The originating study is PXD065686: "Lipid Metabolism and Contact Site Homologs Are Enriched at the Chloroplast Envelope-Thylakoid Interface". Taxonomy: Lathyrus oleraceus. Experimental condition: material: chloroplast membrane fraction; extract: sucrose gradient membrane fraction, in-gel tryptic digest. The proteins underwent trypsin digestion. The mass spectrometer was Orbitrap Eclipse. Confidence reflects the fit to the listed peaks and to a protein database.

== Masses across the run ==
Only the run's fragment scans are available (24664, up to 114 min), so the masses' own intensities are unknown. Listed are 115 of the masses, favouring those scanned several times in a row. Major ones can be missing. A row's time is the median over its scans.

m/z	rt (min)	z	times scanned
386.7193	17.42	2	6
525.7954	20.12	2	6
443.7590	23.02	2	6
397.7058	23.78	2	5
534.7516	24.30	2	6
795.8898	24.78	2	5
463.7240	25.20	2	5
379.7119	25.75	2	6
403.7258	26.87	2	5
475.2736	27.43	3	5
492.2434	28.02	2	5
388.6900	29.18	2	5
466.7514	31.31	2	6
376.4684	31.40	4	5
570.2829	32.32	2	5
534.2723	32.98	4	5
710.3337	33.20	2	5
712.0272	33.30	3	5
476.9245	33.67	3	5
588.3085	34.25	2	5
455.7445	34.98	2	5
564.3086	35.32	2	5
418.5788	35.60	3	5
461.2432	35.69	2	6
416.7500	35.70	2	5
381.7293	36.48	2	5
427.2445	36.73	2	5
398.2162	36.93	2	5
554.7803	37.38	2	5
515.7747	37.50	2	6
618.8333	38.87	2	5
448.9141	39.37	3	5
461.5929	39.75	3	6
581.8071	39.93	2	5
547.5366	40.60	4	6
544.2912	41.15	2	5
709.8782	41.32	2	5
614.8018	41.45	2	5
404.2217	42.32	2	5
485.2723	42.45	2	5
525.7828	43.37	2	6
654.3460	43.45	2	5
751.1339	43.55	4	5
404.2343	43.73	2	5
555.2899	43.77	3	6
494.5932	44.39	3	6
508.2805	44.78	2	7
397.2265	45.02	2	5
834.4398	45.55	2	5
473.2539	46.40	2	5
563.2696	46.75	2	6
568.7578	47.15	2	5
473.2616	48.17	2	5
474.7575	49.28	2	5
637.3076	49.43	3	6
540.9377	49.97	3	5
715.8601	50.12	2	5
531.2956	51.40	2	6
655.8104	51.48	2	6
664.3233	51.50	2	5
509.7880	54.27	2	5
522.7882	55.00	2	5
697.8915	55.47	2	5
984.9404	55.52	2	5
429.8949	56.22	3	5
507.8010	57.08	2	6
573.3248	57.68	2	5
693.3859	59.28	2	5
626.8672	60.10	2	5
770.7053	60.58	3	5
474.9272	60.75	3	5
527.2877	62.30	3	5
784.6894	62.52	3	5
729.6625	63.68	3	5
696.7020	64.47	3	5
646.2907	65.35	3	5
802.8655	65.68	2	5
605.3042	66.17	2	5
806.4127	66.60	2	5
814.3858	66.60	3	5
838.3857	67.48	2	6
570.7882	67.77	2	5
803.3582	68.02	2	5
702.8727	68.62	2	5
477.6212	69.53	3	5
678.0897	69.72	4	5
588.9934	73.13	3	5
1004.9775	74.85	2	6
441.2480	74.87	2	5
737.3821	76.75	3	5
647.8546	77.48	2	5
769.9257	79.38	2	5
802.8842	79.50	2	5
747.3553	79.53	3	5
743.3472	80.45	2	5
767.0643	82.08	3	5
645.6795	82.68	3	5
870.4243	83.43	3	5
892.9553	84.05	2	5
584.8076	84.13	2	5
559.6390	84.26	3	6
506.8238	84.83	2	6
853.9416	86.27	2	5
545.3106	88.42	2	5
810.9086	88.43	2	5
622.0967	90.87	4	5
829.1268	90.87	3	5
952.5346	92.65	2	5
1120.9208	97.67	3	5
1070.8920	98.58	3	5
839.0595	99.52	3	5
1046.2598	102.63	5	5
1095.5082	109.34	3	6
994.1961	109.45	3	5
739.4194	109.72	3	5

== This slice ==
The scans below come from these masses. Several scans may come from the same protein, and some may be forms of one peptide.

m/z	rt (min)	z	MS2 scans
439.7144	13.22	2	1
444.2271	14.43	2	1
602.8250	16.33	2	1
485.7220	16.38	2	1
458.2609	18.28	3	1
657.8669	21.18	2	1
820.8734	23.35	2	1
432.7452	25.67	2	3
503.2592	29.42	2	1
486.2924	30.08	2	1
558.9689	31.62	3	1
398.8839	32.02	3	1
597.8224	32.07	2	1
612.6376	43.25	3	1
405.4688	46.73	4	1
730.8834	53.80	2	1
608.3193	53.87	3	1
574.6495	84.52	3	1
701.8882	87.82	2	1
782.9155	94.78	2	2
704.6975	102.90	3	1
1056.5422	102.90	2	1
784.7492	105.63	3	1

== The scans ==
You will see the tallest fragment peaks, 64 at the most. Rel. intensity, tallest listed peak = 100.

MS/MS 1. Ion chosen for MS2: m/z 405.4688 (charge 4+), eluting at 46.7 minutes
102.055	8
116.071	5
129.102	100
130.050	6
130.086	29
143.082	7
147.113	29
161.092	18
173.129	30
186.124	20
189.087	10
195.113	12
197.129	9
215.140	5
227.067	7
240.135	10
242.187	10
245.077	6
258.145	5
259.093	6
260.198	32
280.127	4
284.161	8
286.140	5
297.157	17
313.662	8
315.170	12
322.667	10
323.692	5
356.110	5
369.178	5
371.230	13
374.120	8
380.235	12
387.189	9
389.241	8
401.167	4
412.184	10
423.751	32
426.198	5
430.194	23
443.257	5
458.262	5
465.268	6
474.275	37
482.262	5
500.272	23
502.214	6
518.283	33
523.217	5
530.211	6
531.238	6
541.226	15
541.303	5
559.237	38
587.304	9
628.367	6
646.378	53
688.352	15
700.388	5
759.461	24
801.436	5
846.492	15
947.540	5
Marked peaks:
- y_1, 147.113
- y_2, 260.198
- y_3, 389.241
- y_4, 518.283
- y_5, 646.378
- y_5++, 323.692
- y_6, 759.461
- y_6++, 380.235
- y_7, 846.492
- y_7++, 423.751
- y_8, 947.540
- y_8++, 474.275
- b_2, 186.124
- b_3, 315.170
- b_4, 430.194
- b_5, 559.237
- b_7++, 387.189
- y_1-H2O, 129.102
- y_1-NH3, 130.086
- y_2-H2O, 242.187
- y_3-H2O, 371.230
- y_4-H2O, 500.272
- y_5-H2O, 628.367
- y_8-H2O++, 465.268
- b_3-H2O, 297.157
- b_4-H2O, 412.184
- b_5-H2O, 541.226
- internal TS-CO, 161.092
- internal TS, 189.087
- internal IT-H2O, 197.129
- internal IT, 215.140
- internal ED-H2O, 227.067
- internal KE-H2O, 240.135
- internal ED, 245.077
- internal KE, 258.145
- internal EE, 259.093
- internal EDE-H2O, 356.110
- internal EDE, 374.120
- internal SLKE, 458.262
- internal KEDE, 502.214
- imm E, 102.055
Interpretation: GKEDEITSLKEELK
Confidence: confident

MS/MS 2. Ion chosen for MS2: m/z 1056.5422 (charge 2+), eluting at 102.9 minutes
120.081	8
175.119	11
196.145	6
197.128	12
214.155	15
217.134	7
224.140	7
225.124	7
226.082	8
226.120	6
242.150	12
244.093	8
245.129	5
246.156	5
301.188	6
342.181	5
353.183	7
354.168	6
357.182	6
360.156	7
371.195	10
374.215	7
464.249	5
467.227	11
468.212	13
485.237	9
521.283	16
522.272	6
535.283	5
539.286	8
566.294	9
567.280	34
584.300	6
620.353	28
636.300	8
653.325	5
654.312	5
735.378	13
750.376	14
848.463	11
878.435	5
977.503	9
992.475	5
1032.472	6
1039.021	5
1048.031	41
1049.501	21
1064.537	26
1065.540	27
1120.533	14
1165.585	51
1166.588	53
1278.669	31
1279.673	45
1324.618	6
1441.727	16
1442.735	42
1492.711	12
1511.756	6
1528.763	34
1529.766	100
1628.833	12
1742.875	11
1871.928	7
Marked peaks:
- y_1, 175.119
- y_2, 246.156
- y_3, 374.215
- y_4, 521.283
- y_5, 620.353
- y_6, 735.378
- y_7, 848.463
- y_8, 977.503
- y_9, 1064.537
- y_10, 1165.585
- y_11, 1278.669
- y_12, 1441.727
- y_13, 1528.763
- b_2, 242.150
- b_3, 371.195
- b_4, 485.237
- b_5, 584.300
- b_13, 1492.711
- b_2-H2O, 224.140
- b_2-NH3, 225.124
- b_3-H2O, 353.183
- b_3-NH3, 354.168
- b_4-H2O, 467.227
- b_4-NH3, 468.212
- b_5-H2O, 566.294
- b_5-NH3, 567.280
- b_6-H2O, 653.325
- b_6-NH3, 654.312
- a_2, 214.155
- internal EN-H2O, 226.082
- internal EN, 244.093
- imm F, 120.081
- y_9 iso1, 1065.540
- y_10 iso1, 1166.588
- y_11 iso1, 1279.673
Interpretation: QLENVSYLTSELDVFQAR
Confidence: fairly confident

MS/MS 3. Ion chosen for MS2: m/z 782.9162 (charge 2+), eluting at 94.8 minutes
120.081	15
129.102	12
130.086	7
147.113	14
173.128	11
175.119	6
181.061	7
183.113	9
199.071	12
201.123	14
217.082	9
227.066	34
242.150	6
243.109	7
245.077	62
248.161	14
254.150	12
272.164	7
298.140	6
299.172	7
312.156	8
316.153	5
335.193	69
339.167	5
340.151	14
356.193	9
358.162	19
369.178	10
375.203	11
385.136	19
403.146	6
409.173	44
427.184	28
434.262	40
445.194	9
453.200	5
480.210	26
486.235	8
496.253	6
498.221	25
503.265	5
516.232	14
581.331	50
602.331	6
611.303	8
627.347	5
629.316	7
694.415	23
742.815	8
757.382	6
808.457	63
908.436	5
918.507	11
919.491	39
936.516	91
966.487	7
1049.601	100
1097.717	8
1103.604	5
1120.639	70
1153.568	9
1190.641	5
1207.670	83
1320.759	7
Marked peaks:
- y_1, 147.113
- y_2, 248.161
- y_3, 335.193
- y_4, 434.262
- y_5, 581.331
- y_6, 694.415
- y_7, 808.457
- y_8, 936.516
- y_9, 1049.601
- y_10, 1120.639
- y_11, 1207.670
- y_12, 1320.759
- b_2, 245.077
- b_3, 358.162
- b_4, 445.194
- b_5, 516.232
- b_6, 629.316
- y_1-H2O, 129.102
- y_1-NH3, 130.086
- y_8-H2O, 918.507
- y_8-NH3, 919.491
- y_10-NH3, 1103.604
- y_11-NH3, 1190.641
- b_2-H2O, 227.066
- b_3-H2O, 340.151
- b_4-H2O, 427.184
- b_5-H2O, 498.221
- b_6-H2O, 611.303
- b_9-H2O, 966.487
- a_2, 217.082
- internal LS-CO, 173.128
- internal LS-H2O, 183.113
- internal LS, 201.123
- internal LQ, 242.150
- internal QN, 243.109
- internal DLS-H2O, 298.140
- internal DLS, 316.153
- internal LQN, 356.193
- internal NLF, 375.203
- internal QNLF, 503.265
- imm F, 120.081
Interpretation: EDLSALQNLFVSTK
Confidence: confident

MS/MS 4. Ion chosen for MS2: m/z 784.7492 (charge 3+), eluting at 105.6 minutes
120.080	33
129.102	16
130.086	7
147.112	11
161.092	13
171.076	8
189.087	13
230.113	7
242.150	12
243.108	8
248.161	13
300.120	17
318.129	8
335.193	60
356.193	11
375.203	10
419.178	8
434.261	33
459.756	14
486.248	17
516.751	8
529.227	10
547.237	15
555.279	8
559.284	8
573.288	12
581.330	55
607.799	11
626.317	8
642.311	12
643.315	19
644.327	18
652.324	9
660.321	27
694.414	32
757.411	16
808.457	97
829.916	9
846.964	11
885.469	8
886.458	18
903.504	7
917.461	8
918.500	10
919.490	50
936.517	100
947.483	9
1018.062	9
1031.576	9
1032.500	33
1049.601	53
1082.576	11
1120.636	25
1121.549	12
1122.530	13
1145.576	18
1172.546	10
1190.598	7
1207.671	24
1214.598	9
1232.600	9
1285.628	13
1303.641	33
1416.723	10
Compared with scan 3, the neutral mass is about 787.41 Da heavier. The peaks in common include that scan's y_4, y_5, y_6, y_7, y_8, y_9, y_10 and y_11. Shifted by that mass: that scan's b_3 to 1145.576 (b_10 here), b_4 to 1232.600 (b_11 here), b_5 to 1303.641 (b_12 here), b_6 to 1416.723 (b_13 here).
Marked peaks:
- y_1, 147.112
- y_2, 248.161
- y_3, 335.193
- y_4, 434.261
- y_5, 581.330
- y_6, 694.414
- y_7, 808.457
- y_8, 936.517
- y_9, 1049.601
- y_10, 1120.636
- y_11, 1207.671
- y_15++, 846.964
- y_16++, 903.504
- y_18++, 1018.062
- y_19++, 1082.576
- b_2, 189.087
- b_3, 318.129
- b_4, 419.178
- b_5, 547.237
- b_6, 660.321
- b_8, 917.461
- b_9++, 516.751
- b_10, 1145.576
- b_10++, 573.288
- b_11, 1232.600
- b_12, 1303.641
- b_12++, 652.324
- b_13, 1416.723
- b_15++, 829.916
- b_16++, 886.458
- y_1-H2O, 129.102
- y_1-NH3, 130.086
- y_8-H2O, 918.500
- y_8-NH3, 919.490
- y_8-H2O++, 459.756
- b_2-H2O, 171.076
- b_3-H2O, 300.120
- b_5-H2O, 529.227
- b_6-H2O, 642.311
- b_11-H2O, 1214.598
- b_11-H2O++, 607.799
- b_12-H2O, 1285.628
- b_12-H2O++, 643.315
- a_2, 161.092
- internal TQ, 230.113
- internal QI, 242.150
- internal QN, 243.108
- internal LQN, 356.193
- internal NLF, 375.203
- imm F, 120.080
Interpretation: TSETQIKEDLSALQNLFVSTK
Confidence: confident

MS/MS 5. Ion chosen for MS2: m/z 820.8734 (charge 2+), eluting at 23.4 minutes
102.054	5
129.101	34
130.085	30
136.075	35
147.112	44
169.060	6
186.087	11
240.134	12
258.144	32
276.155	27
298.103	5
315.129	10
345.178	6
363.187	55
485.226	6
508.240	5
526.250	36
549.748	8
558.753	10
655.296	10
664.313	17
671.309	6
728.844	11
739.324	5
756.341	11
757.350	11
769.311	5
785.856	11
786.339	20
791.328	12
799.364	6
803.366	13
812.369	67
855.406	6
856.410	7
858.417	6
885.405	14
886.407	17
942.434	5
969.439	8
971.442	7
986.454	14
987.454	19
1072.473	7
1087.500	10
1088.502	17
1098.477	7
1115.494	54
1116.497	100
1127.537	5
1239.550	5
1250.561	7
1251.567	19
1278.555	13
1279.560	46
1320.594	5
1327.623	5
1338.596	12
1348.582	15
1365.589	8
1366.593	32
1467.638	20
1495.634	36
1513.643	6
Marked peaks:
- y_1, 147.112
- y_2, 276.155
- y_3, 363.187
- y_4, 526.250
- y_5, 655.296
- y_6, 756.341
- y_7, 855.406
- b_2, 186.087
- b_3, 315.129
- b_6, 671.309
- b_7, 786.339
- b_8, 885.405
- b_9, 986.454
- b_10, 1115.494
- b_11, 1278.555
- b_12, 1365.589
- y_1-H2O, 129.101
- y_1-NH3, 130.085
- y_2-H2O, 258.144
- y_3-H2O, 345.178
- y_4-H2O, 508.240
- b_2-NH3, 169.060
- b_3-NH3, 298.103
- b_7-NH3, 769.311
- b_10-NH3, 1098.477
- a_10, 1087.500
- a_11, 1250.561
- imm E, 102.054
- imm Y, 136.075
- y_7 iso1, 856.410
Interpretation: ANEAERDVTEYSEK
Confidence: confident

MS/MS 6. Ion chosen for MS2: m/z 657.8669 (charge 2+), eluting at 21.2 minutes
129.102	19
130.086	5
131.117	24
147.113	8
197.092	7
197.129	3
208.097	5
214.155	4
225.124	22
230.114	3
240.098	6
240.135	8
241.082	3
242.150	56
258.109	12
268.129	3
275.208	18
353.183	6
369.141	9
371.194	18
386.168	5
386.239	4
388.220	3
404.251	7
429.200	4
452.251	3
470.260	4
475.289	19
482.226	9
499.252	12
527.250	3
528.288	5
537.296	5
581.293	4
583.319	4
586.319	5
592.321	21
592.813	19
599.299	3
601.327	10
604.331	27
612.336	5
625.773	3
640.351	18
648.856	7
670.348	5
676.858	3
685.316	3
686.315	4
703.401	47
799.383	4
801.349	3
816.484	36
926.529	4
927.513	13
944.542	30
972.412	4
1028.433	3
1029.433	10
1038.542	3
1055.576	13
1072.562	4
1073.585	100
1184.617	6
Marked peaks:
- y_1, 147.113
- y_2, 275.208
- y_3, 404.251
- y_4, 475.289
- y_5, 604.331
- y_6, 703.401
- y_7, 816.484
- y_8, 944.542
- y_9, 1073.585
- y_9++, 537.296
- y_10++, 601.327
- b_2, 242.150
- b_3, 371.194
- b_4, 499.252
- b_5, 612.336
- y_1-H2O, 129.102
- y_1-NH3, 130.086
- y_3-H2O, 386.239
- y_5-H2O, 586.319
- y_8-H2O, 926.529
- y_8-NH3, 927.513
- y_9-H2O, 1055.576
- y_9-H2O++, 528.288
- y_10-NH3, 1184.617
- y_10-H2O++, 592.321
- y_10-NH3++, 592.813
- b_2-NH3, 225.124
- b_3-H2O, 353.183
- b_4-NH3, 482.226
- a_2, 214.155
- internal QE-CO, 230.114
- internal QE-H2O, 240.098
- internal QE, 258.109
- internal QEQ, 386.168
- internal VEAE, 429.200
- internal EQIV, 470.260
Interpretation: LQEQIVEAEKK
Confidence: confident

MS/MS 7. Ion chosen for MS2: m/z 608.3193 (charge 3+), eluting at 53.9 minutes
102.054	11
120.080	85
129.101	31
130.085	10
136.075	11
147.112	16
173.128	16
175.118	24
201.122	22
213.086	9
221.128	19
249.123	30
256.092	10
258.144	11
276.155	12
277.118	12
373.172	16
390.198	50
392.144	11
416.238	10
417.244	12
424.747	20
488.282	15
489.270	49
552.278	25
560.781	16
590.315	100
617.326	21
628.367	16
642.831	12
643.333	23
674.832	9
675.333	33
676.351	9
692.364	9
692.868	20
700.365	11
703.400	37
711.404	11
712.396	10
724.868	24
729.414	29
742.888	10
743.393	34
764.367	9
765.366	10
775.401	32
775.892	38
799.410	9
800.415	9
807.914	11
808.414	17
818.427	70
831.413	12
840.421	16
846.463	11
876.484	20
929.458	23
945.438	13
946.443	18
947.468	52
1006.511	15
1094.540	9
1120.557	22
Marked peaks:
- y_1, 147.112
- y_2, 276.155
- y_3, 390.198
- y_4, 489.270
- y_5, 590.315
- y_6, 703.400
- y_7, 818.427
- y_8, 947.468
- y_9, 1094.540
- b_2++, 129.101
- b_5, 628.367
- b_6, 729.414
- b_7, 876.484
- b_9, 1120.557
- b_9++, 560.781
- b_10++, 617.326
- y_1-NH3, 130.085
- y_2-H2O, 258.144
- y_3-NH3, 373.172
- y_7-H2O, 800.415
- y_8-H2O, 929.458
- b_6-H2O, 711.404
- b_6-NH3, 712.396
- internal TV-CO, 173.128
- internal TV, 201.122
- internal TF-CO, 221.128
- internal TF, 249.123
- internal FE, 277.118
- internal FED, 392.144
- imm E, 102.054
- imm F, 120.080
Interpretation: KKLEETFEDLTVNEK
Confidence: confident

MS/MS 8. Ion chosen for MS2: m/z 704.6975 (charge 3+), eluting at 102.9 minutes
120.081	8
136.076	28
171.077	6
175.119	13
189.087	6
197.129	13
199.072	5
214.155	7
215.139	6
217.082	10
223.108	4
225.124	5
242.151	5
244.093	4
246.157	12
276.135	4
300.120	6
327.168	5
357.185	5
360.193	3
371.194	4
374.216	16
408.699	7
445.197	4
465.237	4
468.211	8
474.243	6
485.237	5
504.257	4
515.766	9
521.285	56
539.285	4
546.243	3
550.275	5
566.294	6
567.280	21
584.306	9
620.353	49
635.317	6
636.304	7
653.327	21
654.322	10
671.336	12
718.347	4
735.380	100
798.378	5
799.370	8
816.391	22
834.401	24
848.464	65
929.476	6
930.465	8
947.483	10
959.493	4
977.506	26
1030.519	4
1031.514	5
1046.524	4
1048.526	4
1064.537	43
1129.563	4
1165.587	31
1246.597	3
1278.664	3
The same neutral mass as scan 2, in a different charge state and at about the same time. Recurring here: that scan's y_4, y_5, y_6, y_7, y_8, y_9, y_10 and y_11.
Marked peaks:
- y_1, 175.119
- y_2, 246.157
- y_3, 374.216
- y_4, 521.285
- y_5, 620.353
- y_6, 735.380
- y_7, 848.464
- y_8, 977.506
- y_9, 1064.537
- y_10, 1165.587
- y_11, 1278.664
- b_2, 242.151
- b_3, 371.194
- b_4, 485.237
- b_5, 584.306
- b_6, 671.336
- b_7, 834.401
- b_8, 947.483
- b_9, 1048.526
- y_3-NH3, 357.185
- y_4-NH3, 504.257
- y_6-NH3, 718.347
- y_8-H2O, 959.493
- y_9-H2O, 1046.524
- b_2-NH3, 225.124
- b_4-NH3, 468.211
- b_5-H2O, 566.294
- b_5-NH3, 567.280
- b_6-H2O, 653.327
- b_7-H2O, 816.391
- b_8-H2O, 929.476
- b_8-NH3, 930.465
- b_9-H2O, 1030.519
- b_9-NH3, 1031.514
- b_11-H2O, 1246.597
- a_2, 214.155
- internal TS-H2O, 171.077
- internal TS, 189.087
- internal LT-H2O, 197.129
- internal SE-H2O, 199.072
- internal LT, 215.139
- internal SE, 217.082
- internal EN, 244.093
- internal FQ, 276.135
- internal SELD, 445.197
- internal SYLT, 465.237
- imm F, 120.081
- imm Y, 136.076
Interpretation: QLENVSYLTSELDVFQAR
Confidence: fairly confident

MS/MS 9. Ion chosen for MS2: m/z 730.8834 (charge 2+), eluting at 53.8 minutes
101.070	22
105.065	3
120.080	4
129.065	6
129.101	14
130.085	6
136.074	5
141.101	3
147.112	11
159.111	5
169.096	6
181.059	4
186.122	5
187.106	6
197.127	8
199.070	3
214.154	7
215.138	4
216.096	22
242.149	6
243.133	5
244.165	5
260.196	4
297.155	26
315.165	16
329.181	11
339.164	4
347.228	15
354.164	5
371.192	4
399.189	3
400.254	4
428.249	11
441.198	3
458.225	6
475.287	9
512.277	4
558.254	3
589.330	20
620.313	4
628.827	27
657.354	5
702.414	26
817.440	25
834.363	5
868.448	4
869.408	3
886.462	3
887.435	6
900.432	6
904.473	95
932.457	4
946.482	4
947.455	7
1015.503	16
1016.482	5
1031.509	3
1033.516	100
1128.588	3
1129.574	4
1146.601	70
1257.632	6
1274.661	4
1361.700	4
Marked peaks:
- y_1, 147.112
- y_2, 260.196
- y_3, 347.228
- y_4, 475.287
- y_5, 589.330
- y_6, 702.414
- y_7, 817.440
- y_8, 904.473
- y_9, 1033.516
- y_10, 1146.601
- y_11, 1274.661
- y_12, 1361.700
- b_2, 187.106
- b_3, 315.165
- b_4, 428.249
- y_1-H2O, 129.101
- y_1-NH3, 130.085
- y_8-H2O, 886.462
- y_8-NH3, 887.435
- y_9-H2O, 1015.503
- y_9-NH3, 1016.482
- y_10-H2O, 1128.588
- y_10-NH3, 1129.574
- y_11-NH3, 1257.632
- y_11-H2O++, 628.827
- b_2-H2O, 169.096
- b_3-H2O, 297.155
- a_2, 159.111
- a_4, 400.254
- internal QL-CO, 214.154
- internal LE-CO, 215.138
- internal SQ, 216.096
- internal QL, 242.149
- internal LE, 243.133
- internal SQL, 329.181
- internal QLE, 371.192
- internal SQLE, 458.225
- imm Q, 101.070
Interpretation: VSQLESDLNQSIK
Confidence: confident

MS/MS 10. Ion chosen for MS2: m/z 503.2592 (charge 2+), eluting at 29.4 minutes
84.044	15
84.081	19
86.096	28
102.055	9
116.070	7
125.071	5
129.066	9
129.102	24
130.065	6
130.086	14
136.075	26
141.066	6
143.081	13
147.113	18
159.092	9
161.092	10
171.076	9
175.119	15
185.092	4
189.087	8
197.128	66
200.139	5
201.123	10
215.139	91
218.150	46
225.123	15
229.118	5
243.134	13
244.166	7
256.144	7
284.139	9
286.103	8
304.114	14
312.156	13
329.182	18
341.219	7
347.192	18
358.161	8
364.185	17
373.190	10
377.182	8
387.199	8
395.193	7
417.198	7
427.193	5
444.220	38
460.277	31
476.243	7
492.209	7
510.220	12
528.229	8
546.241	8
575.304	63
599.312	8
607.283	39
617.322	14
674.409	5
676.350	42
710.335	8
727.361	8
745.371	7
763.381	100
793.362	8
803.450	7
Marked peaks:
- y_1, 147.113
- y_2, 218.150
- y_3, 347.192
- y_4, 460.277
- y_5, 575.304
- y_6, 676.350
- y_7, 763.381
- b_2, 243.134
- b_5, 546.241
- y_1-H2O, 129.102
- y_1-NH3, 130.086
- y_2-H2O, 200.139
- y_2-NH3, 201.123
- y_3-H2O, 329.182
- y_7-H2O, 745.371
- y_7-H2O++, 373.190
- b_2-H2O, 225.123
- b_3-H2O, 312.156
- b_5-H2O, 528.229
- a_1, 102.055
- a_2, 215.139
- internal ST-CO, 161.092
- internal ST-H2O, 171.076
- internal ST, 189.087
- internal DL, 229.118
- internal STD-H2O, 286.103
- internal STD, 304.114
- internal DLE, 358.161
- internal LSTD, 417.198
- imm E-H2O, 84.044
- imm K-NH3, 84.081
- imm L/I, 86.096
Interpretation: ELSTDLEAK
Confidence: confident
Another precursor seems to contribute: KVASSGSPWYGPDR, 3+, precursor 502.92. Ions: y_1 175.119, y_3 387.199, y_4 444.220, y_5 607.283, b_7 617.322, y_6 793.362

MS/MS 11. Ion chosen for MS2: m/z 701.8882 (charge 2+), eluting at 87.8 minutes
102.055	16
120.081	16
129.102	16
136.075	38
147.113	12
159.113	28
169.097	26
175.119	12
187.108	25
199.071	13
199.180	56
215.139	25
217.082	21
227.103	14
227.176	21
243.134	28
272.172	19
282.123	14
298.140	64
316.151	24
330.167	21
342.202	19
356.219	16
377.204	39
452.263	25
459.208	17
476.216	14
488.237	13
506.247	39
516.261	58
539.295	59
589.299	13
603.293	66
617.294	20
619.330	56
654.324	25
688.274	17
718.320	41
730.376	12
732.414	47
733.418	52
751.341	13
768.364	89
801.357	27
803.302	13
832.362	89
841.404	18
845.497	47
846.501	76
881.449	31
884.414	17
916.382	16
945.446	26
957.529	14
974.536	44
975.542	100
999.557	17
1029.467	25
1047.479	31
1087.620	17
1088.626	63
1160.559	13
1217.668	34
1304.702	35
Marked peaks:
- y_1, 147.113
- y_3, 377.204
- y_4, 506.247
- y_5, 619.330
- y_6, 732.414
- y_7, 845.497
- y_8, 974.536
- y_9, 1087.620
- b_2, 187.108
- b_3, 316.151
- y_1-H2O, 129.102
- y_4-H2O, 488.237
- b_2-H2O, 169.097
- b_3-H2O, 298.140
- a_2, 159.113
- internal SEL, 330.167
- internal LEL, 356.219
- internal SELE, 459.208
- imm E, 102.055
Interpretation: VSELELLLETEK
Confidence: confident

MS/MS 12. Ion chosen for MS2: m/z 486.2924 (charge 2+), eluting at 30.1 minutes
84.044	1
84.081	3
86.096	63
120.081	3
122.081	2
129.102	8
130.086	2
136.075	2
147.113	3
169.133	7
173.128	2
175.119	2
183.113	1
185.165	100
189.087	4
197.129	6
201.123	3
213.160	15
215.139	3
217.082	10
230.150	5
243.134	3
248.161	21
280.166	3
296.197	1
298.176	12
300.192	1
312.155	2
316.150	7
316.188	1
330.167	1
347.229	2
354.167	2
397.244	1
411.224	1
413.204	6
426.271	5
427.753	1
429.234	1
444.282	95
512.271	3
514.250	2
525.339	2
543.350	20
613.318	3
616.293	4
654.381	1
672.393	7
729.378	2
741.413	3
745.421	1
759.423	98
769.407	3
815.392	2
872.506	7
Marked peaks:
- y_1, 147.113
- y_2, 248.161
- y_3, 347.229
- y_4, 444.282
- y_5, 543.350
- y_6, 672.393
- y_7, 759.423
- y_8, 872.506
- b_2, 213.160
- b_3, 300.192
- b_4, 429.234
- y_1-H2O, 129.102
- y_1-NH3, 130.086
- y_2-H2O, 230.150
- y_4-H2O, 426.271
- y_5-H2O, 525.339
- y_6-H2O, 654.381
- y_7-H2O, 741.413
- y_8-H2O++, 427.753
- b_4-H2O, 411.224
- a_2, 185.165
- internal VP-CO, 169.133
- internal IS-CO, 173.128
- internal IS-H2O, 183.113
- internal SE-CO, 189.087
- internal VP, 197.129
- internal IS, 201.123
- internal SE, 217.082
- internal PVT-H2O, 280.166
- internal VPV, 296.197
- internal PVT, 298.176
- internal ISE-H2O, 312.155
- internal SEV, 316.150
- internal ISE, 330.167
- internal VPVT, 397.244
- internal SEVP, 413.204
- imm E-H2O, 84.044
- imm K-NH3, 84.081
- imm L/I, 86.096
Interpretation: VISEVPVTK
Confidence: confident

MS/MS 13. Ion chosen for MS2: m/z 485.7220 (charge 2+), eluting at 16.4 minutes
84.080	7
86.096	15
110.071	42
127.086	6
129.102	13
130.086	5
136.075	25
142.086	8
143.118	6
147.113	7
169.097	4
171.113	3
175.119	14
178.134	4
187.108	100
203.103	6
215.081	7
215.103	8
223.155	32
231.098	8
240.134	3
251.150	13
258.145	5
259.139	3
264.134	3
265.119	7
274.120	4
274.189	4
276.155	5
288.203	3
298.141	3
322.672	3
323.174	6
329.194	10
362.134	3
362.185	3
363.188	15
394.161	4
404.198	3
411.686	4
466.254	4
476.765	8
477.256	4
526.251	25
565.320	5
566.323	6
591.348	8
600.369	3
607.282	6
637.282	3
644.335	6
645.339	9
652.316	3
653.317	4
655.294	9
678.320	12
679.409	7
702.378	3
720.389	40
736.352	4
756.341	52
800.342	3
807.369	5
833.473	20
Against scan 5, this peptide measures about 670.30 Da lighter. Shared peaks include scan 5's y_1, y_2, y_3, y_4, y_5 and y_6. Moved by the same mass: scan 5's b_8 to 215.103 (b_2 here).
Marked peaks:
- y_1, 147.113
- y_2, 276.155
- y_3, 363.188
- y_4, 526.251
- y_5, 655.294
- y_6, 756.341
- b_2, 215.103
- y_1-H2O, 129.102
- y_1-NH3, 130.086
- y_2-H2O, 258.145
- y_5-H2O, 637.282
- b_3-H2O, 298.141
- a_2, 187.108
- internal TEY, 394.161
- imm K-NH3, 84.080
- imm Y, 136.075
Interpretation: DVTEYSEK
Confidence: confident

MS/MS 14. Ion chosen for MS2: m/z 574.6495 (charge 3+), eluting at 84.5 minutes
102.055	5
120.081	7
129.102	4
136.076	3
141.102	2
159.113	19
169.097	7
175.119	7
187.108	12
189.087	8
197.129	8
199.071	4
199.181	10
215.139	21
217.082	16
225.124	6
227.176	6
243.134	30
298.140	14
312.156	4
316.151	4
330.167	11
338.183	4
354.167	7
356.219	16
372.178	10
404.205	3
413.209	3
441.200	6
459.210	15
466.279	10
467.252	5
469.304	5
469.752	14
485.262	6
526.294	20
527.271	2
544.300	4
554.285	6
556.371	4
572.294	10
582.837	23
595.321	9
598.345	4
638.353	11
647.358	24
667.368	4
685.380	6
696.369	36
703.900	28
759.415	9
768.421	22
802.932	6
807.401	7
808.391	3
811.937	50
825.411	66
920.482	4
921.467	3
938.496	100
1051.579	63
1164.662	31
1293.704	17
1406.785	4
Against scan 11, this peptide measures about 319.16 Da heavier. The peaks in common include scan 11's b_2 and b_3. Moved by the same mass: that scan's y_1 to 466.279 (y_3 here), y_3 to 696.369 (y_5 here), y_4 to 825.411 (y_6 here), y_5 to 938.496 (y_7 here), y_6 to 1051.579 (y_8 here).
Marked peaks:
- y_1, 175.119
- y_2, 338.183
- y_3, 466.279
- y_4, 595.321
- y_5, 696.369
- y_6, 825.411
- y_6++, 413.209
- y_7, 938.496
- y_7++, 469.752
- y_8, 1051.579
- y_8++, 526.294
- y_9, 1164.662
- y_9++, 582.837
- y_10, 1293.704
- y_10++, 647.358
- y_11, 1406.785
- y_11++, 703.900
- y_12++, 768.421
- y_13++, 811.937
- b_2, 187.108
- b_3, 316.151
- y_6-H2O, 807.401
- y_6-NH3, 808.391
- y_6-H2O++, 404.205
- y_7-H2O, 920.482
- y_7-NH3, 921.467
- y_10-H2O++, 638.353
- y_12-H2O++, 759.415
- y_13-H2O++, 802.932
- b_2-H2O, 169.097
- b_3-H2O, 298.140
- a_2, 159.113
- internal SE-CO, 189.087
- internal SE-H2O, 199.071
- internal LL-CO, 199.181
- internal EL-CO, 215.139
- internal SE, 217.082
- internal EL-H2O, 225.124
- internal LL, 227.176
- internal EL, 243.134
- internal SEL-H2O, 312.156
- internal SEL, 330.167
- internal ELE-H2O, 354.167
- internal LEL, 356.219
- internal ELE, 372.178
- internal SELE, 459.210
- internal LELL, 469.304
- internal ELEL, 485.262
- imm E, 102.055
- imm Y, 136.076
Interpretation: VSELELLLETEKYR
Confidence: confident

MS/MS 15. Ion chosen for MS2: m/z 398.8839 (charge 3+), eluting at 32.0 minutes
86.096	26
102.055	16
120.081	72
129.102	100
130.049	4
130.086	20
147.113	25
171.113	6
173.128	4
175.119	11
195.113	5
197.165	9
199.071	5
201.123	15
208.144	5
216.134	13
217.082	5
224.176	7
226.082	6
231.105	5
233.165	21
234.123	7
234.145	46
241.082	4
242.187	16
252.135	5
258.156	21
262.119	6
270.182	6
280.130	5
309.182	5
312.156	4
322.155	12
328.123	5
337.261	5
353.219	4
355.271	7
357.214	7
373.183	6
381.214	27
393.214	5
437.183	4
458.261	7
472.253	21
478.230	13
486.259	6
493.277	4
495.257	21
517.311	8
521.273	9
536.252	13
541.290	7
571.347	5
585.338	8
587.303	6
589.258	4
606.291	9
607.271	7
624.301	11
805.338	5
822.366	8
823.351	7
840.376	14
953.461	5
Marked peaks:
- y_1, 147.113
- y_2, 234.145
- y_3, 381.214
- y_4, 495.257
- y_5, 624.301
- y_7, 840.376
- y_8, 953.461
- b_2, 242.187
- b_3, 355.271
- b_5, 571.347
- y_1-H2O, 129.102
- y_1-NH3, 130.086
- y_2-H2O, 216.134
- y_4-NH3, 478.230
- y_5-H2O, 606.291
- y_5-NH3, 607.271
- y_7-H2O, 822.366
- y_7-NH3, 823.351
- b_2-H2O, 224.176
- b_3-H2O, 337.261
- b_8-H2O++, 472.253
- internal LS-CO, 173.128
- internal SE-H2O, 199.071
- internal LS, 201.123
- internal SE, 217.082
- internal NF-CO, 234.123
- internal NF, 262.119
- internal KLSE, 458.261
- imm L/I, 86.096
- imm E, 102.055
- imm F, 120.081
Interpretation: LKLSEENFSK
Confidence: confident

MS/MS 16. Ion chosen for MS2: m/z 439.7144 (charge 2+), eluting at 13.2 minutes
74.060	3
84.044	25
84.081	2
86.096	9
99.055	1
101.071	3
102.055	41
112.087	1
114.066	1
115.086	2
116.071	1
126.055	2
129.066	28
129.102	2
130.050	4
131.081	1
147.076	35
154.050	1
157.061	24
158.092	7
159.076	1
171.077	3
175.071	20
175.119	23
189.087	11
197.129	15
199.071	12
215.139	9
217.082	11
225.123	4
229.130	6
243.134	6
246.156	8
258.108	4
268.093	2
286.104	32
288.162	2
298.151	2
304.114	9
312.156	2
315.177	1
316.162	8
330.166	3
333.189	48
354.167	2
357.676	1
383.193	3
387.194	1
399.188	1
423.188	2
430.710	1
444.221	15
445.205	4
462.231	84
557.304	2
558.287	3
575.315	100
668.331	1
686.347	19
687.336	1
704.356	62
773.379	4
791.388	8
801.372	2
Marked peaks:
- y_1, 175.119
- y_2, 246.156
- y_3, 333.189
- y_4, 462.231
- y_5, 575.315
- y_5++, 288.162
- y_6, 704.356
- y_7, 791.388
- b_2, 175.071
- b_3, 304.114
- y_1-NH3, 158.092
- y_2-NH3, 229.130
- y_3-H2O, 315.177
- y_3-NH3, 316.162
- y_4-H2O, 444.221
- y_4-NH3, 445.205
- y_5-H2O, 557.304
- y_5-NH3, 558.287
- y_6-H2O, 686.347
- y_6-NH3, 687.336
- y_7-H2O, 773.379
- y_7-H2O++, 387.194
- b_2-H2O, 157.061
- b_3-H2O, 286.104
- b_4-H2O, 399.188
- a_2, 147.076
- precursor-H2O++, 430.710
- internal SA-CO, 131.081
- internal SA, 159.076
- internal SE-CO, 189.087
- internal SE-H2O, 199.071
- internal EL-CO, 215.139
- internal SE, 217.082
- internal EL-H2O, 225.123
- internal EL, 243.134
- internal SEL-H2O, 312.156
- internal SEL, 330.166
- imm E-H2O, 84.044
- imm L/I, 86.096
- imm E, 102.055
- imm R-NH3, 112.087
Interpretation: SSELESAR
Confidence: confident

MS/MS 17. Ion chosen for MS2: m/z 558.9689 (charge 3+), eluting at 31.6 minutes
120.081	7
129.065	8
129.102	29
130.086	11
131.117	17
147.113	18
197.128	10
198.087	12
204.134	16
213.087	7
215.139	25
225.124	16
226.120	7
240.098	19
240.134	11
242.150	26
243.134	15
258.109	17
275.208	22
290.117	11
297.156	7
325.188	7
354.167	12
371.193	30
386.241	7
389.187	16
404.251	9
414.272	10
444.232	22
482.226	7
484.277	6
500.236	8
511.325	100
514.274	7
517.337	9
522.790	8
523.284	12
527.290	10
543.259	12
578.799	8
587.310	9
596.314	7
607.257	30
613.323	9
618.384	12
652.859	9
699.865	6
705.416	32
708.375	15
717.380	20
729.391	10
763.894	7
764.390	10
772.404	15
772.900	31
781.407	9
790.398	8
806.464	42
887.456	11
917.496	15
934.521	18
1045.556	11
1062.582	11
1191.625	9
Marked peaks:
- y_1, 147.113
- y_2, 275.208
- y_3, 404.251
- y_4, 517.337
- y_5, 618.384
- y_6, 705.416
- y_7, 806.464
- y_8, 934.521
- y_9, 1062.582
- y_10, 1191.625
- y_10++, 596.314
- y_11++, 652.859
- y_12++, 717.380
- y_13++, 781.407
- b_2, 242.150
- b_3, 371.193
- b_4, 484.277
- b_5, 613.323
- y_1-H2O, 129.102
- y_1-NH3, 130.086
- y_3-H2O, 386.241
- y_8-NH3, 917.496
- y_9-NH3, 1045.556
- y_9-H2O++, 522.790
- y_9-NH3++, 523.284
- y_10-H2O++, 587.310
- y_12-H2O++, 708.375
- y_13-H2O++, 772.404
- y_13-NH3++, 772.900
- b_2-NH3, 225.124
- b_3-NH3, 354.167
- internal TL-H2O, 197.128
- internal TL, 215.139
- internal QE-H2O, 240.098
- internal EL, 243.134
- internal QE, 258.109
- internal QELE, 500.236
Interpretation: IQELEQQTSTLEKK
Confidence: confident

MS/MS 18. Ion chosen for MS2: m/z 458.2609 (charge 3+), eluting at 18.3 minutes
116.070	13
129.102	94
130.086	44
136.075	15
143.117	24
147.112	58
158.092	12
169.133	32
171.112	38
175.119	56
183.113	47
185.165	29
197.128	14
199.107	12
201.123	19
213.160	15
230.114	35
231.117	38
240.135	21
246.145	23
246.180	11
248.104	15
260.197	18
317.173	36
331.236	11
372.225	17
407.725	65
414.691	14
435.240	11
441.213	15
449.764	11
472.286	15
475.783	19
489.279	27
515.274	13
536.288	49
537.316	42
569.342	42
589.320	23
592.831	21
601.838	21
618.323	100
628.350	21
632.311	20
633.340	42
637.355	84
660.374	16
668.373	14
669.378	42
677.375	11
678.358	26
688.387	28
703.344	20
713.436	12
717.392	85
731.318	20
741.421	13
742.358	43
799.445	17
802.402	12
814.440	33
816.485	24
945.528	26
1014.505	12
Marked peaks:
- y_1, 147.112
- y_2, 260.197
- y_3, 331.236
- y_5, 589.320
- y_6, 688.387
- y_7, 816.485
- y_8, 945.528
- y_9++, 537.316
- y_10++, 601.838
- y_11++, 637.355
- b_2, 171.112
- y_1-H2O, 129.102
- y_1-NH3, 130.086
- y_10-H2O++, 592.831
- y_11-H2O++, 628.350
- a_2, 143.117
Interpretation: VAEKEKVEEALK
Confidence: confident
Another precursor seems to contribute: TPVENSLR, 2+, precursor 458.25. Ions: y_1 175.119, b_2 199.107, y_4 489.279, y_5 618.323, y_6 717.392, y_7 814.440

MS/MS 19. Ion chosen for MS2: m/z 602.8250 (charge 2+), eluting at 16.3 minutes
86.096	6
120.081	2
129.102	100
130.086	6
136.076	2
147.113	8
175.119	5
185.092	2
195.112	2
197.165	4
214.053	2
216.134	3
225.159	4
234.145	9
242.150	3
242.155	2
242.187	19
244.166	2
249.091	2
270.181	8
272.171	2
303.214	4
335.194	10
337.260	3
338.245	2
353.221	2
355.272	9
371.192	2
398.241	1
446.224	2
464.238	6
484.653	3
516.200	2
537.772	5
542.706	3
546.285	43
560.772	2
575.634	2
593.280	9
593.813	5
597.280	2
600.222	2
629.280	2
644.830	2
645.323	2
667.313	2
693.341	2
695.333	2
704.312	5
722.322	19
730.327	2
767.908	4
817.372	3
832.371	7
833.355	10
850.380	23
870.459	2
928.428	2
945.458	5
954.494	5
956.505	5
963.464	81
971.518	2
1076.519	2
Marked peaks:
- y_1, 147.113
- y_2, 234.145
- y_3, 335.194
- y_4, 464.238
- y_5, 593.280
- y_6, 722.322
- y_7, 850.380
- y_8, 963.464
- y_9++, 546.285
- b_2, 242.187
- b_3, 355.272
- b_7, 870.459
- y_1-H2O, 129.102
- y_1-NH3, 130.086
- y_2-H2O, 216.134
- y_4-H2O, 446.224
- y_6-H2O, 704.312
- y_7-H2O, 832.371
- y_7-NH3, 833.355
- y_8-H2O, 945.458
- y_9-NH3++, 537.772
- b_2-NH3, 225.159
- b_3-H2O, 337.260
- b_3-NH3, 338.245
- internal LQ, 242.150
- internal LQE, 371.192
- imm L/I, 86.096
Interpretation: LKLQEEETSK
Confidence: confident

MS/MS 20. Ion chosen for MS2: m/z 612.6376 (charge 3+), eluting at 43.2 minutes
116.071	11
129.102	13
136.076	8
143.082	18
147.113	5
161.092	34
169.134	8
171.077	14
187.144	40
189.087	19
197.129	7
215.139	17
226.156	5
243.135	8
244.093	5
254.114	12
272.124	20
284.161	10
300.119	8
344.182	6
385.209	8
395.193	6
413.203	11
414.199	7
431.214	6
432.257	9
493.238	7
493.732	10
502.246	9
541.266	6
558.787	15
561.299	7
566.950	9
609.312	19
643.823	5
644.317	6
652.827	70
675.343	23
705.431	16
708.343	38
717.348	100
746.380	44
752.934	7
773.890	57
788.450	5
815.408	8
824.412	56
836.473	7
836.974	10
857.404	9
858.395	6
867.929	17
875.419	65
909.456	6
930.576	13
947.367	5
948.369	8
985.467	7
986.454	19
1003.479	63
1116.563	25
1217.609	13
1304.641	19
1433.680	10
Marked peaks:
- y_1, 147.113
- y_3, 432.257
- y_4, 561.299
- y_5, 675.343
- y_6, 746.380
- y_7, 875.419
- y_8, 1003.479
- y_8++, 502.246
- y_9, 1116.563
- y_9++, 558.787
- y_10, 1217.609
- y_10++, 609.312
- y_11, 1304.641
- y_11++, 652.827
- y_12, 1433.680
- y_12++, 717.348
- y_13++, 773.890
- y_14++, 824.412
- y_15++, 867.929
- b_2, 189.087
- y_1-H2O, 129.102
- y_7-H2O, 857.404
- y_7-NH3, 858.395
- y_8-H2O, 985.467
- y_8-NH3, 986.454
- y_8-H2O++, 493.238
- y_8-NH3++, 493.732
- y_11-H2O++, 643.823
- y_11-NH3++, 644.317
- y_12-H2O++, 708.343
- b_2-H2O, 171.077
- b_3-H2O, 272.124
- b_4-H2O, 385.209
- b_8-H2O, 815.408
- a_2, 161.092
- internal TL-CO, 187.144
- internal TL-H2O, 197.129
- internal TL, 215.139
- internal LE, 243.135
- internal NE, 244.093
- internal TLE, 344.182
- internal STLE, 431.214
Interpretation: TSTLESTLQEANEREK
Confidence: confident

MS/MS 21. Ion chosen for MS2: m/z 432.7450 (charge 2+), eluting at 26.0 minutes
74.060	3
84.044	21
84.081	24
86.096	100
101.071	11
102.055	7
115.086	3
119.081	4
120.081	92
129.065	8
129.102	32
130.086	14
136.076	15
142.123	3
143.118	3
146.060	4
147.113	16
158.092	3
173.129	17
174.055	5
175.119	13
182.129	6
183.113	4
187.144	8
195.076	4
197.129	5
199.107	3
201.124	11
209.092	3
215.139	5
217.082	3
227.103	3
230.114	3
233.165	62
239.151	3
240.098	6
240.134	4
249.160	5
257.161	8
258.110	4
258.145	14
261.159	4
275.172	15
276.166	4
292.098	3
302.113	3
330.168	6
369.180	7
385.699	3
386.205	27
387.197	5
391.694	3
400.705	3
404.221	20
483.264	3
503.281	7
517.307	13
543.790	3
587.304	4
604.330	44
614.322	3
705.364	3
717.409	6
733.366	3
Marked peaks:
- y_1, 147.113
- y_2, 275.172
- y_4, 503.281
- y_5, 604.330
- y_6, 717.409
- b_2, 261.159
- y_1-H2O, 129.102
- y_1-NH3, 130.086
- y_2-H2O, 257.161
- y_2-NH3, 258.145
- y_3-H2O, 386.205
- y_5-NH3, 587.304
- a_2, 233.165
- internal TV-CO, 173.129
- internal TV-H2O, 183.113
- internal IT-CO, 187.144
- internal IT-H2O, 197.129
- internal TV, 201.124
- internal IT, 215.139
- internal EQ-CO, 230.114
- internal EQ-H2O, 240.098
- internal EQ, 258.110
- internal TVE, 330.168
- imm T, 74.060
- imm E-H2O, 84.044
- imm K-NH3, 84.081
- imm L/I, 86.096
- imm Q, 101.071
- imm E, 102.055
- imm F, 120.081
Interpretation: FITVEQK
Confidence: confident

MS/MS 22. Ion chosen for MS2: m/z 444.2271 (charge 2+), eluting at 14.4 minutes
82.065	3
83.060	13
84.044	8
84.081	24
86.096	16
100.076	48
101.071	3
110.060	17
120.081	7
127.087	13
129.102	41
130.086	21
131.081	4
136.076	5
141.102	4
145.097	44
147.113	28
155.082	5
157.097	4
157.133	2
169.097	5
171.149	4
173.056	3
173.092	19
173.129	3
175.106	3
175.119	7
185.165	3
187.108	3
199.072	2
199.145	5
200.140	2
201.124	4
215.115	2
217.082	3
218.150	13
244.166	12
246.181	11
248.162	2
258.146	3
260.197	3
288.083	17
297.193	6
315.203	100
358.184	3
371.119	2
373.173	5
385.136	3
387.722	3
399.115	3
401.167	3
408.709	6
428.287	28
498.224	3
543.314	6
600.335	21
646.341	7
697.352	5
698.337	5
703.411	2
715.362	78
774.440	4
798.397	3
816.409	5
Marked peaks:
- y_1, 147.113
- y_2, 218.150
- y_3, 315.203
- y_4, 428.287
- y_5, 543.314
- y_6, 600.335
- y_7, 715.362
- y_7++, 358.184
- y_8, 816.409
- y_8++, 408.709
- b_2, 173.092
- y_1-H2O, 129.102
- y_1-NH3, 130.086
- y_2-H2O, 200.140
- y_2-NH3, 201.124
- y_3-H2O, 297.193
- y_7-H2O, 697.352
- y_7-NH3, 698.337
- y_8-H2O, 798.397
- b_2-H2O, 155.082
- a_2, 145.097
- internal PA-CO, 141.102
- internal PA, 169.097
- internal N(deam)G, 173.056
- internal TN(deam)-H2O, 199.072
- internal TN(deam), 217.082
- internal N(deam)GD, 288.083
- internal N(deam)GDL, 401.167
- imm K-NH3, 84.081
- imm L/I, 86.096
Interpretation: ATN(deam)GDLPAK
Confidence: confident

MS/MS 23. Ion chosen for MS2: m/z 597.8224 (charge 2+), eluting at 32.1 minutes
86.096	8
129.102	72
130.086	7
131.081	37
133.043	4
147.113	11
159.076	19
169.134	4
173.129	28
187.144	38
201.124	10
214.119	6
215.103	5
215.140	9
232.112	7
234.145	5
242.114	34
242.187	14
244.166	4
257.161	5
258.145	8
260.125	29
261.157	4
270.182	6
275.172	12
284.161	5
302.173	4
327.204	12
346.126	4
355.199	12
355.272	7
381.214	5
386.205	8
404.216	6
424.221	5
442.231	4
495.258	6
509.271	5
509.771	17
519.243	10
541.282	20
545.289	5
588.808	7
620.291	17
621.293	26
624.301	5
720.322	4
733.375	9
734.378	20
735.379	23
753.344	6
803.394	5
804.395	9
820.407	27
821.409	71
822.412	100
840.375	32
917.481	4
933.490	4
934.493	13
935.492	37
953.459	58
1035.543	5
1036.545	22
The same neutral mass as scan 15, in a different charge state and at about the same time. The peaks in common include scan 15's b_3, y_1, y_2, y_3, y_4, y_5, y_7 and y_8.
Marked peaks:
- y_1, 147.113
- y_2, 234.145
- y_3, 381.214
- y_4, 495.258
- y_5, 624.301
- y_6, 753.344
- y_7, 840.375
- y_8, 953.459
- y_9++, 541.282
- b_2, 242.187
- b_3, 355.272
- y_1-H2O, 129.102
- y_1-NH3, 130.086
- imm L/I, 86.096
Interpretation: LKLSEENFSK
Confidence: confident

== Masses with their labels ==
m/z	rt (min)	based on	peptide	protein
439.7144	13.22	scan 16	SSELESAR	Uncharacterized protein (A0A9D4VSV0)
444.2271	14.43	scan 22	ATN(deam)GDLPAK	Uncharacterized protein (A0A9D4VSV0)
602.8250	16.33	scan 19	LKLQEEETSK	Uncharacterized protein (A0A9D4VSV0)
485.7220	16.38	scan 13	DVTEYSEK	Uncharacterized protein (A0A9D4VSV0)
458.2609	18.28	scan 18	VAEKEKVEEALK	Uncharacterized protein (A0A9D4VSV0)
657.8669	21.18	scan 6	LQEQIVEAEKK	Uncharacterized protein (A0A9D4VSV0)
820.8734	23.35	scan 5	ANEAERDVTEYSEK	Uncharacterized protein (A0A9D4VSV0)
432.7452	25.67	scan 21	FITVEQK	Uncharacterized protein (A0A9D4VSV0)
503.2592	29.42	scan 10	ELSTDLEAK	Uncharacterized protein (A0A9D4VSV0)
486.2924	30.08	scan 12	VISEVPVTK	Uncharacterized protein (A0A9D4VSV0)
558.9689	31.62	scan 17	IQELEQQTSTLEKK	Uncharacterized protein (A0A9D4VSV0)
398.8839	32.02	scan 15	LKLSEENFSK	Uncharacterized protein (A0A9D4VSV0)
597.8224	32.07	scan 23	LKLSEENFSK	Uncharacterized protein (A0A9D4VSV0)
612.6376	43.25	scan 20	TSTLESTLQEANEREK	Uncharacterized protein (A0A9D4VSV0)
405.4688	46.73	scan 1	GKEDEITSLKEELK	Uncharacterized protein (A0A9D4VSV0)
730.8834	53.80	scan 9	VSQLESDLNQSIK	Uncharacterized protein (A0A9D4VSV0)
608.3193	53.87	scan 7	KKLEETFEDLTVNEK	Uncharacterized protein (A0A9D4VSV0)
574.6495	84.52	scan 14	VSELELLLETEKYR	Uncharacterized protein (A0A9D4VSV0)
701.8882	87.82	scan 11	VSELELLLETEK	Uncharacterized protein (A0A9D4VSV0)
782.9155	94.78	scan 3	EDLSALQNLFVSTK	Uncharacterized protein (A0A9D4VSV0)
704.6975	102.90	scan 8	QLENVSYLTSELDVFQAR	Uncharacterized protein (A0A9D4VSV0)
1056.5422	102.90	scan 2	QLENVSYLTSELDVFQAR	Uncharacterized protein (A0A9D4VSV0)
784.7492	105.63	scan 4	TSETQIKEDLSALQNLFVSTK	Uncharacterized protein (A0A9D4VSV0)

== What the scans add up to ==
- Scans 1, 2, 3, 4, 5, 6, 7, 8, 9, 10, 11, 12, 13, 14, 15, 16, 17, 18, 19, 20, 21, 22 and 23: 21 peptides of Uncharacterized protein (KIW84_074098, A0A9D4VSV0). These scans cover residues 7-15, 29-37, 142-152, 246-259, 265-276, 322-342, 349-366, 395-409, 413-431, 499-505, 520-533, 562-574, 625-652 and 663-696 of its 1360 residues.